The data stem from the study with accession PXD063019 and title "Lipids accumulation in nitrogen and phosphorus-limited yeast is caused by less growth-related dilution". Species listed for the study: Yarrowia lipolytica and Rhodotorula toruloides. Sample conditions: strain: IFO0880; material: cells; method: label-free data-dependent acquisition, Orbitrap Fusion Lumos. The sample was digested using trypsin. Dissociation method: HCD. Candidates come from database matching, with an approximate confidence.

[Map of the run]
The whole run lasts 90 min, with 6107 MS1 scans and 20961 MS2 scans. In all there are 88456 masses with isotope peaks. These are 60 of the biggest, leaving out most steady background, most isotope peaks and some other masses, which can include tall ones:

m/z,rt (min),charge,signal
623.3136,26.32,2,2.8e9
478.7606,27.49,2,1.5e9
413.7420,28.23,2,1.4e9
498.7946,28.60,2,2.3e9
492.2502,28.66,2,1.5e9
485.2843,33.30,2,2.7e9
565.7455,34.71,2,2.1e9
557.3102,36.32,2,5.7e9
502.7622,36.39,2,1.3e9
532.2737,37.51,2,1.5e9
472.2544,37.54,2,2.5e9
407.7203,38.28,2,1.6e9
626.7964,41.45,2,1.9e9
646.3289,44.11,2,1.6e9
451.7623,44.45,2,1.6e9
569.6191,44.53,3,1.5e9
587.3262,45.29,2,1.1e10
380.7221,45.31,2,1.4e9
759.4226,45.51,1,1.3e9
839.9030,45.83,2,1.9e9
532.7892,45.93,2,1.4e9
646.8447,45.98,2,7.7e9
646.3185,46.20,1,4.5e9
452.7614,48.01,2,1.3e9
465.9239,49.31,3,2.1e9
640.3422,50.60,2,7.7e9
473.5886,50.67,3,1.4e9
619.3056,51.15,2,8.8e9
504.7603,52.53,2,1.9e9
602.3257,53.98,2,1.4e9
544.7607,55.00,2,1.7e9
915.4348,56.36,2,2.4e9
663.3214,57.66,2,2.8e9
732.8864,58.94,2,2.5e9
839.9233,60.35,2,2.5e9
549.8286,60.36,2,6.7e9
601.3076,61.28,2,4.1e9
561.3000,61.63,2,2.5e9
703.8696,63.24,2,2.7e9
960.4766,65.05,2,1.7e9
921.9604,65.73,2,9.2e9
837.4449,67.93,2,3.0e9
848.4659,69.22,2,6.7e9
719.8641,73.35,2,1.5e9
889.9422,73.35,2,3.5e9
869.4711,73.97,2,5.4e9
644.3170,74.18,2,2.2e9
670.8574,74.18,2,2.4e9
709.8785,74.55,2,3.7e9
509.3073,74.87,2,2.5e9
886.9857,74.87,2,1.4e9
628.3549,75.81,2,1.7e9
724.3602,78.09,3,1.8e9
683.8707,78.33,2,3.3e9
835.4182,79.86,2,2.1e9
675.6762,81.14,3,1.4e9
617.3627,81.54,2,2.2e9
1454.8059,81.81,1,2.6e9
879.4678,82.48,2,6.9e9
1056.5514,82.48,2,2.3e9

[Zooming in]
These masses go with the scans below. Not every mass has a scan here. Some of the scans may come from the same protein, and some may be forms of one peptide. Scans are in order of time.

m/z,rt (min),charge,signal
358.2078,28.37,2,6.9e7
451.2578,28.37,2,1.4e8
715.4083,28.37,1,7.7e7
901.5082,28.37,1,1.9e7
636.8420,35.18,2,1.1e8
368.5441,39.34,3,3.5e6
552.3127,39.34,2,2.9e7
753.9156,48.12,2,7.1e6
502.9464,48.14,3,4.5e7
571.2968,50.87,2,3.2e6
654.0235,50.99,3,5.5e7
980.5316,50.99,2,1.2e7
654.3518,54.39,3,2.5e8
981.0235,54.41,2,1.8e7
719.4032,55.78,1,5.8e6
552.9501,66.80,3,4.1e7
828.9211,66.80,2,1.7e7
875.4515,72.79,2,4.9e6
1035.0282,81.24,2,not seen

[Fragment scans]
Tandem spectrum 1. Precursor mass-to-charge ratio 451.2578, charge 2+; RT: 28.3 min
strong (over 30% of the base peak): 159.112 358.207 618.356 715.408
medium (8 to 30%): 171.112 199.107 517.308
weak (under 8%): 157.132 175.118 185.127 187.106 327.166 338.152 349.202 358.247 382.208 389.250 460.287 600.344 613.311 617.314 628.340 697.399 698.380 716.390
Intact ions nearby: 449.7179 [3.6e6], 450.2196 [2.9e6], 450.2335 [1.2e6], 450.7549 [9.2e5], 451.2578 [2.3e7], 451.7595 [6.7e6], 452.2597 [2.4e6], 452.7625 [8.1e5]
Identified fragments: 175.118 = y1 +R | 389.250 = y3 +IT | 460.287 = y4 +A | 517.308 = y5 +G | 618.356 = y6 +T | 715.408 = y7 +P | 358.207 = y7++ | 187.106 = b2 +SV | 600.344 = y6-H2O | 697.399 = y7-H2O | 698.380 = y7-NH3 | 349.202 = y7-H2O++ | 159.112 = a2 | 157.132 = internal AI-CO | 171.112 = internal PT-CO | 185.127 = internal AI | 199.107 = internal PT | 327.166 = internal PTGA
Match: SVPTGAITR
Match probability: 0.99

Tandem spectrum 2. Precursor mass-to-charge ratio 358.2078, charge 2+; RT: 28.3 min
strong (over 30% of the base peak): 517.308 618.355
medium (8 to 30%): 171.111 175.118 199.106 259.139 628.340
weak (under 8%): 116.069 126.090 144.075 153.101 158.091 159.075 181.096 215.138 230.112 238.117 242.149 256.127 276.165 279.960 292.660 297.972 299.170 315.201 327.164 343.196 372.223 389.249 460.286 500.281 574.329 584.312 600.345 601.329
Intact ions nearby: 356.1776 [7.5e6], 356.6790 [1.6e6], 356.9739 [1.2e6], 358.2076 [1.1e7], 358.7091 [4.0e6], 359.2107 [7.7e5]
Compared with scan 1, this peptide measures about 186.10 Da lighter. The two peak together, so the shorter may have broken off the longer in the ion source. Recurring here: that scan's y1, y3, y4, y5 and y6.
Identified fragments: 175.118 = y1 +R | 276.165 = y2 +T | 389.249 = y3 +I | 460.286 = y4 +A | 517.308 = y5 +G | 618.355 = y6 +T | 199.106 = b2 +PT | 256.127 = b3 +G | 327.164 = b4 +A | 158.091 = y1-NH3 | 259.139 = y2-NH3 | 372.223 = y3-NH3 | 500.281 = y5-NH3 | 600.345 = y6-H2O | 601.329 = y6-NH3 | 181.096 = b2-H2O | 238.117 = b3-H2O | 171.111 = a2 | 299.170 = a4 | 159.075 = internal TG | 215.138 = internal IT | 230.112 = internal TGA | 242.149 = internal GAI | 343.196 = internal TGAI
Match: PTGAITR
Match probability: 0.99

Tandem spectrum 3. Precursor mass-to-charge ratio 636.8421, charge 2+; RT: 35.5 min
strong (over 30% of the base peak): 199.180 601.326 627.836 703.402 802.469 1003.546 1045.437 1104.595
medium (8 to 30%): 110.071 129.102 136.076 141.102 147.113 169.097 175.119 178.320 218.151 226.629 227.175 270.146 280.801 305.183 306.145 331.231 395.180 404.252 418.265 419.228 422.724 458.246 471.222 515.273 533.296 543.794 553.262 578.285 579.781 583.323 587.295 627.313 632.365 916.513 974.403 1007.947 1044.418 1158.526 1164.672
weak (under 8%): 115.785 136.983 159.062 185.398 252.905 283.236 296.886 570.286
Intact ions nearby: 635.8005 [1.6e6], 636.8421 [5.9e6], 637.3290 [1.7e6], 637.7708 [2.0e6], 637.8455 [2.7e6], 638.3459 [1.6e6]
Identified fragments: 147.113 = y1 +K | 305.183 = y3 +GT | 404.252 = y4 +V | 533.296 = y5 +E | 632.365 = y6 +V | 703.402 = y7 +A | 802.469 = y8 +V | 916.513 = y9 +N | 1003.546 = y10 +S | 1104.595 = y11 +T | 601.326 = y12++ +P | 169.097 = b2 +AP | 270.146 = b3 +T | 471.222 = b5 +SN | 570.286 = b6 +V | 129.102 = y1-H2O | 543.794 = y11-H2O++ | 553.262 = b6-NH3 | 141.102 = a2 | 627.836 = parent-H2O++
Match: APTSNVAVEVGTK
Match probability: 0.99

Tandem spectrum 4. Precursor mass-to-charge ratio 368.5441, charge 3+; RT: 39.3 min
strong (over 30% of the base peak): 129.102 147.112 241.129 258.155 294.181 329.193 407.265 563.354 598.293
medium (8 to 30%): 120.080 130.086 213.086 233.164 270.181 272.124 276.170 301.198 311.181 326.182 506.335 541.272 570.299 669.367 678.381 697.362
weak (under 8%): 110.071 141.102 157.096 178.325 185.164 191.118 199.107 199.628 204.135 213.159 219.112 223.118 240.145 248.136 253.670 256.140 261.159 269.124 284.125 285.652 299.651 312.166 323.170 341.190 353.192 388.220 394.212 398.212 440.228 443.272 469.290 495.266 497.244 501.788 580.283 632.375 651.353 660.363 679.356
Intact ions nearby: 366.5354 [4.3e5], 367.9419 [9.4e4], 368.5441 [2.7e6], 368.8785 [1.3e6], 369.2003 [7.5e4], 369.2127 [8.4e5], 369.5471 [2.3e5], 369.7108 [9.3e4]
Identified fragments: 147.112 = y1 +K | 294.181 = y2 +F | 407.265 = y3 +L | 204.135 = y3++ | 506.335 = y4 +V | 253.670 = y4++ | 563.354 = y5 +G | 678.381 = y6 +N[+0.9840] | 388.220 = y7++ +P | 501.788 = y9++ +RA | 258.155 = b2 +TR | 329.193 = b3 +A | 541.272 = b5 +PN[+0.9840] | 598.293 = b6 +G | 299.651 = b6++ | 697.362 = b7 +V | 129.102 = y1-H2O | 130.086 = y1-NH3 | 276.170 = y2-H2O | 240.145 = b2-H2O | 241.129 = b2-NH3 | 311.181 = b3-H2O | 312.166 = b3-NH3 | 580.283 = b6-H2O | 679.356 = b7-H2O | 301.198 = a3 | 570.299 = a6 | 669.367 = a7 | 157.096 = internal GV | 185.164 = internal VL-CO | 213.086 = internal PN[+0.9840] | 213.159 = internal VL | 233.164 = internal LF-CO | 261.159 = internal LF | 270.181 = internal GVL | 272.124 = internal N[+0.9840]GV | 284.125 = internal APN[+0.9840] | 120.080 = immonium F
Match: TRAPN[+0.9840]GVLFK
Match probability: 0.99

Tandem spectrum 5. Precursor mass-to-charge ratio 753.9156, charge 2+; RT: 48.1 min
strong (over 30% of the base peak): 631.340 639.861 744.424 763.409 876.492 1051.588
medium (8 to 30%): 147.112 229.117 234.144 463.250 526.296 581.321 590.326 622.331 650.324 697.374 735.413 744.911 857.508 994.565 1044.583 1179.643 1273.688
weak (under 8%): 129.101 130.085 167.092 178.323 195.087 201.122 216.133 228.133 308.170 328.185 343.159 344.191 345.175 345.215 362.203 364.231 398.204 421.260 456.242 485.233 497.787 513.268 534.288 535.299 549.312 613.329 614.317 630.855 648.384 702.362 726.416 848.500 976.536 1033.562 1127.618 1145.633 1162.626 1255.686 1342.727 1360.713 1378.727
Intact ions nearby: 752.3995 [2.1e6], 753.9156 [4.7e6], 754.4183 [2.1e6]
Identified fragments: 147.112 = y1 +K | 234.144 = y2 +S | 362.203 = y3 +Q | 463.250 = y4 +T | 534.288 = y5 +A | 631.340 = y6 +P | 744.424 = y7 +L | 857.508 = y8 +L | 994.565 = y9 +H | 497.787 = y9++ | 1051.588 = y10 +G | 526.296 = y10++ | 1179.643 = y11 +Q | 590.326 = y11++ | 639.861 = y12++ +V | 697.374 = y13++ +D | 229.117 = b2 +LD | 328.185 = b3 +V | 456.242 = b4 +Q | 513.268 = b5 +G | 650.324 = b6 +H | 763.409 = b7 +L | 876.492 = b8 +L | 1044.583 = b10 +PA | 1145.633 = b11 +T | 1273.688 = b12 +Q | 1360.713 = b13 +S | 129.101 = y1-H2O | 130.085 = y1-NH3 | 216.133 = y2-H2O | 344.191 = y3-H2O | 345.175 = y3-NH3 | 613.329 = y6-H2O | 614.317 = y6-NH3 | 726.416 = y7-H2O | 1162.626 = y11-NH3 | 581.321 = y11-H2O++ | 630.855 = y12-H2O++ | 1127.618 = b11-H2O | 1255.686 = b12-H2O | 201.122 = a2 | 622.331 = a6 | 735.413 = a7 | 848.500 = a8 | 744.911 = parent-H2O++ | 167.092 = internal GH-CO | 195.087 = internal GH | 228.133 = internal VQ | 308.170 = internal GHL | 343.159 = internal DVQ | 364.231 = internal HLL | 398.204 = internal PATQ | 485.233 = internal PATQS
Match: LDVQGHLLPATQSK
Match probability: 0.99

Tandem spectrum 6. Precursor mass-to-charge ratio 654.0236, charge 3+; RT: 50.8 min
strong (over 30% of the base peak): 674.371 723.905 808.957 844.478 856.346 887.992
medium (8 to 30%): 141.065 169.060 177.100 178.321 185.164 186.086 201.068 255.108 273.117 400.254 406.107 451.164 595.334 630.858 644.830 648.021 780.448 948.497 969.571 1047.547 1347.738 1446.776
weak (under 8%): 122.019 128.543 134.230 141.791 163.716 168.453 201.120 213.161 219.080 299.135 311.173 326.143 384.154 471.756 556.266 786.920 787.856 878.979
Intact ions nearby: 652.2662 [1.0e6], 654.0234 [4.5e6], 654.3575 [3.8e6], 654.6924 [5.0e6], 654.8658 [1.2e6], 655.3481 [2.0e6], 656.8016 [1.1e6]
Identified fragments: 400.254 = y4 | 969.571 = y9 | 595.334 = y11++ +GY | 630.858 = y12++ +A | 1347.738 = y13 +S | 674.371 = y13++ | 723.905 = y14++ +V | 780.448 = y15++ +I | 808.957 = y16++ +G | 844.478 = y17++ +A | 887.992 = y18++ +S | 186.086 = b2 +AN | 273.117 = b3 +S | 878.979 = y18-H2O++ | 169.060 = b2-NH3 | 255.108 = b3-H2O | 326.143 = b4-H2O | 384.154 = b5-NH3 | 648.021 = parent-H2O+++ | 185.164 = internal IV-CO | 213.161 = internal IV
Match: ANSAGIVSAGYTQALRPGVK
Match probability: 0.99

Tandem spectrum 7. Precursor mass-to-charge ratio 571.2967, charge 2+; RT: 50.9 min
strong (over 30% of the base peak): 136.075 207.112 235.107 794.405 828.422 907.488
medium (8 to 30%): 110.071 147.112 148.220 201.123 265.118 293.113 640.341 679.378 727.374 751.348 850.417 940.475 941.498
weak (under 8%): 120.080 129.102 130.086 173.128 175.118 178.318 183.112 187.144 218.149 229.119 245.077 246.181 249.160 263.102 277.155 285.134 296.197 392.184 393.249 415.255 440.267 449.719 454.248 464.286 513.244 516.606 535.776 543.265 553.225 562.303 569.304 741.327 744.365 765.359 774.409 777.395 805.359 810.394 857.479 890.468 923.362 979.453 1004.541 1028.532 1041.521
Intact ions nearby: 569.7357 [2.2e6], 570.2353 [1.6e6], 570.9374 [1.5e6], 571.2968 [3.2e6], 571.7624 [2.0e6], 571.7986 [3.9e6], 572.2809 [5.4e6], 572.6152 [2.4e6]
Identified fragments: 147.112 = y1 +K | 246.181 = y2 +V | 393.249 = y3 +F | 464.286 = y4 +A | 679.378 = y6 +NT | 794.405 = y7 +D | 907.488 = y8 +L | 454.248 = y8++ | 535.776 = y9++ +Y | 235.107 = b2 +AY | 129.102 = y1-H2O | 130.086 = y1-NH3 | 890.468 = y8-NH3 | 207.112 = a2 | 201.123 = internal LD-CO | 229.119 = internal LD | 249.160 = internal YL-CO | 277.155 = internal YL | 392.184 = internal YLD | 120.080 = immonium F | 136.075 = immonium Y
Match: AYLDNTAFVK
Match probability: 0.99

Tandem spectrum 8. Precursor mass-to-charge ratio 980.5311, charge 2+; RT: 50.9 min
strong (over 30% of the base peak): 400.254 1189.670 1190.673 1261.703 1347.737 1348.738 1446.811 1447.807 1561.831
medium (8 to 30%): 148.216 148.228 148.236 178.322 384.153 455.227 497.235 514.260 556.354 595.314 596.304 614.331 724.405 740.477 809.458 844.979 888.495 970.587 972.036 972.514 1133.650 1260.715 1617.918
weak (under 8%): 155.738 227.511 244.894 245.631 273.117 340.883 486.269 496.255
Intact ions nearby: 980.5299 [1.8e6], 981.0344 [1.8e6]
The same neutral mass as scan 6, in a different charge state and at about the same time. Shared peaks include that scan's b3, y4 and y13.
Identified fragments: 400.254 = y4 | 556.354 = y5 +R | 740.477 = y7 +AL | 1189.670 = y11 | 1260.715 = y12 +A | 1347.737 = y13 +S | 1446.811 = y14 +V | 273.117 = b3 +ANS | 514.260 = b6 +AGI | 384.153 = b5-NH3 | 496.255 = b6-H2O | 497.235 = b6-NH3 | 595.314 = b7-H2O | 596.304 = b7-NH3 | 486.269 = a6 | 972.036 = parent-NH3++
Match: ANSAGIVSAGYTQALRPGVK
Match probability: 0.90

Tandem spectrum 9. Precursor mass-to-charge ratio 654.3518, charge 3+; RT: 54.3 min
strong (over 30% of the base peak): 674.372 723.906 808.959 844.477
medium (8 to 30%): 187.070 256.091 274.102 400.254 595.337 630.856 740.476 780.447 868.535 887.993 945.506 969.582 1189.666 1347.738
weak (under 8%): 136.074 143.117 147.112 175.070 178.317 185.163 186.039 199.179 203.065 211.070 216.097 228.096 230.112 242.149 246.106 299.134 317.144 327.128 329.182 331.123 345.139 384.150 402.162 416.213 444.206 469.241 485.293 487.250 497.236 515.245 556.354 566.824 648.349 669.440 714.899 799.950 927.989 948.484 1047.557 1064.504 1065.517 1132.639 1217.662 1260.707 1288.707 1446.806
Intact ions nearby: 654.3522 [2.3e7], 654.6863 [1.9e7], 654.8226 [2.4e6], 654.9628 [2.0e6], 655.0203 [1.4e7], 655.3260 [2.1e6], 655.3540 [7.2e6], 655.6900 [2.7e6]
Against scan 6, the neutral mass is about 0.98 Da heavier. Shared peaks include that scan's y12++, y13, y13++, y14++, y15++, y16++, y17++ and y18++. Shifted by that mass: that scan's b2 to 187.070, b3 to 274.102.
Identified fragments: 147.112 = y1 +K | 400.254 = y4 +PGV | 556.354 = y5 +R | 669.440 = y6 +L | 740.476 = y7 +A | 868.535 = y8 +Q | 969.582 = y9 +T | 485.293 = y9++ | 1132.639 = y10 +Y | 566.824 = y10++ | 1189.666 = y11 +G | 595.337 = y11++ | 1260.707 = y12 +A | 630.856 = y12++ | 1347.738 = y13 +S | 674.372 = y13++ | 1446.806 = y14 +V | 723.906 = y14++ | 780.447 = y15++ +I | 808.959 = y16++ +G | 844.477 = y17++ +A | 887.993 = y18++ +S | 945.506 = y19++ +N[+0.9840] | 187.070 = b2 +AN[+0.9840] | 274.102 = b3 +S | 345.139 = b4 +A | 402.162 = b5 +G | 515.245 = b6 +I | 714.899 = y14-H2O++ | 799.950 = y16-H2O++ | 256.091 = b3-H2O | 327.128 = b4-H2O | 384.150 = b5-H2O | 497.236 = b6-H2O | 246.106 = a3 | 317.144 = a4 | 487.250 = a6 | 648.349 = parent-H2O+++ | 175.070 = internal N[+0.9840]S-CO | 203.065 = internal N[+0.9840]S | 216.097 = internal SAG | 230.112 = internal TQ | 242.149 = internal AGI | 329.182 = internal SAGI | 331.123 = internal N[+0.9840]SAG | 136.074 = immonium Y
Match: AN[+0.9840]SAGIVSAGYTQALRPGVK
Match probability: 0.99

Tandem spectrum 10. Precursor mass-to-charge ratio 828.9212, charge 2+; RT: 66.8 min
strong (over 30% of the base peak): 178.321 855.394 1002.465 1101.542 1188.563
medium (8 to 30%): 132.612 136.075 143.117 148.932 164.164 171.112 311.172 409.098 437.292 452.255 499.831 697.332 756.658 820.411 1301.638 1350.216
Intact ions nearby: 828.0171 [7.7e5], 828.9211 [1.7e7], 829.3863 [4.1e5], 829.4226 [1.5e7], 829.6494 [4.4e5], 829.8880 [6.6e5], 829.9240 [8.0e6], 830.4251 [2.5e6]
Identified fragments: 697.332 = y5 | 855.394 = y7 +SA | 1002.465 = y8 +F | 1101.542 = y9 +V | 1188.563 = y10 +S | 1301.638 = y11 +L | 171.112 = b2 +GL | 452.255 = b5-NH3 | 143.117 = a2 | 820.411 = parent-NH3++ | 136.075 = immonium Y
Match: GLANLSVFSASYYHK
Match probability: 0.99

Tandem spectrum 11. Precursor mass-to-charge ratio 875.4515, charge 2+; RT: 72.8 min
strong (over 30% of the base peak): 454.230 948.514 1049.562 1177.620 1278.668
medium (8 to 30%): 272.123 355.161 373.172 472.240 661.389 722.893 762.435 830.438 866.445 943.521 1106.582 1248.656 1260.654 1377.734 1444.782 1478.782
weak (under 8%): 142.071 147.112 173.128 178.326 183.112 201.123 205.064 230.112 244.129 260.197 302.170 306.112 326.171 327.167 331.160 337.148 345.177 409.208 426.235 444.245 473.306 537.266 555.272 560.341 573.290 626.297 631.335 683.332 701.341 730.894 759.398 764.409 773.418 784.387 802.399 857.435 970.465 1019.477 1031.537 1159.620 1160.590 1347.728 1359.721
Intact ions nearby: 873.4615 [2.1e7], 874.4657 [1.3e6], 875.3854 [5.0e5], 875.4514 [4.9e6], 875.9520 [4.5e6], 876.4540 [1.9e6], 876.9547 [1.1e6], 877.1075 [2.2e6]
Identified fragments: 147.112 = y1 +K | 260.197 = y2 +L | 473.306 = y4 +NV | 560.341 = y5 +S | 661.389 = y6 +T | 762.435 = y7 +T | 948.514 = y8 +W | 1049.562 = y9 +T | 1177.620 = y10 +Q | 1278.668 = y11 +T | 1377.734 = y12 +V | 1478.782 = y13 +T | 272.123 = b3 +N[+0.9840]GV | 373.172 = b4 +T | 472.240 = b5 +V | 573.290 = b6 +T | 701.341 = b7 +Q | 802.399 = b8 +T | 1159.620 = y10-H2O | 1160.590 = y10-NH3 | 1260.654 = y11-H2O | 1359.721 = y12-H2O | 730.894 = y13-H2O++ | 355.161 = b4-H2O | 454.230 = b5-H2O | 555.272 = b6-H2O | 683.332 = b7-H2O | 784.387 = b8-H2O | 970.465 = b9-H2O | 244.129 = a3 | 345.177 = a4 | 444.245 = a5 | 866.445 = parent-H2O++ | 173.128 = internal VT-CO | 183.112 = internal VT-H2O | 201.123 = internal VT | 230.112 = internal TQ | 302.170 = internal TVT | 331.160 = internal TQT
Match: N[+0.9840]GVTVTQTWTTSNVLK
Match probability: 0.99

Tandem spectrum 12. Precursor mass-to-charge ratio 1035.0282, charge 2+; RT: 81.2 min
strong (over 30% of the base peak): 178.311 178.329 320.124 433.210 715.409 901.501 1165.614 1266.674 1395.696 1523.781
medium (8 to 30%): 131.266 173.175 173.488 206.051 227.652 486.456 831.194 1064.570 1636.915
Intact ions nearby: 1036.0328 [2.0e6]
Identified fragments: 715.409 = y7 | 901.501 = y9 +SV | 1064.570 = y10 +Y | 1165.614 = y11 +T | 1266.674 = y12 +T | 1395.696 = y13 +E | 1523.781 = y15 +GA | 320.124 = b3 +DGF | 433.210 = b4 +L
Match: DGFLLGAETTYSVPTGAITR
Match probability: 0.90

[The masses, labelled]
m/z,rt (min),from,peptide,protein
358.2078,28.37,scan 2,PTGAITR,Voltage-dependent ion-selective channel (A0A511KKS7)
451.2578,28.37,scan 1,SVPTGAITR,Voltage-dependent ion-selective channel (A0A511KKS7)
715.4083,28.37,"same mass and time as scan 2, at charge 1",PTGAITR,Voltage-dependent ion-selective channel (A0A511KKS7)
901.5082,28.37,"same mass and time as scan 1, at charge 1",SVPTGAITR,Voltage-dependent ion-selective channel (A0A511KKS7)
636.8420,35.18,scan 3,APTSNVAVEVGTK,Voltage-dependent ion-selective channel (A0A511KKS7)
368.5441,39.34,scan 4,TRAPN[+0.9840]GVLFK,Voltage-dependent ion-selective channel (A0A511KKS7)
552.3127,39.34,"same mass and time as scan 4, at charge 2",TRAPN[+0.9840]GVLFK,Voltage-dependent ion-selective channel (A0A511KKS7)
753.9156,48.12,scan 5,LDVQGHLLPATQSK,Voltage-dependent ion-selective channel (A0A511KKS7)
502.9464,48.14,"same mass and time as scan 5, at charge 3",LDVQGHLLPATQSK,Voltage-dependent ion-selective channel (A0A511KKS7)
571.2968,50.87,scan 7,AYLDNTAFVK,Voltage-dependent ion-selective channel (A0A511KKS7)
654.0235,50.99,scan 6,ANSAGIVSAGYTQALRPGVK,Voltage-dependent ion-selective channel (A0A511KKS7)
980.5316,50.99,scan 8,ANSAGIVSAGYTQALRPGVK,Voltage-dependent ion-selective channel (A0A511KKS7)
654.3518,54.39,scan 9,AN[+0.9840]SAGIVSAGYTQALRPGVK,Voltage-dependent ion-selective channel (A0A511KKS7)
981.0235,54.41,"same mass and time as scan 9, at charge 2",AN[+0.9840]SAGIVSAGYTQALRPGVK,Voltage-dependent ion-selective channel (A0A511KKS7)
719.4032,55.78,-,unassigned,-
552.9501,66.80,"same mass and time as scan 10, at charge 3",GLANLSVFSASYYHK,Voltage-dependent ion-selective channel (A0A511KKS7)
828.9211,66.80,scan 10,GLANLSVFSASYYHK,Voltage-dependent ion-selective channel (A0A511KKS7)
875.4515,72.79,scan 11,N[+0.9840]GVTVTQTWTTSNVLK,Voltage-dependent ion-selective channel (A0A511KKS7)
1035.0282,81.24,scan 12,DGFLLGAETTYSVPTGAITR,Voltage-dependent ion-selective channel (A0A511KKS7)

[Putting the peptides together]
- Scans 1, 2, 3, 4, 5, 6, 7, 8, 9, 10, 11 and 12: 10 peptides of Voltage-dependent ion-selective channel (Rt10032_c13g4990, A0A511KKS7). These scans cover residues 48-57, 82-97, 112-125, 161-180, 198-212, 229-251 and 254-273 of its 300 residues.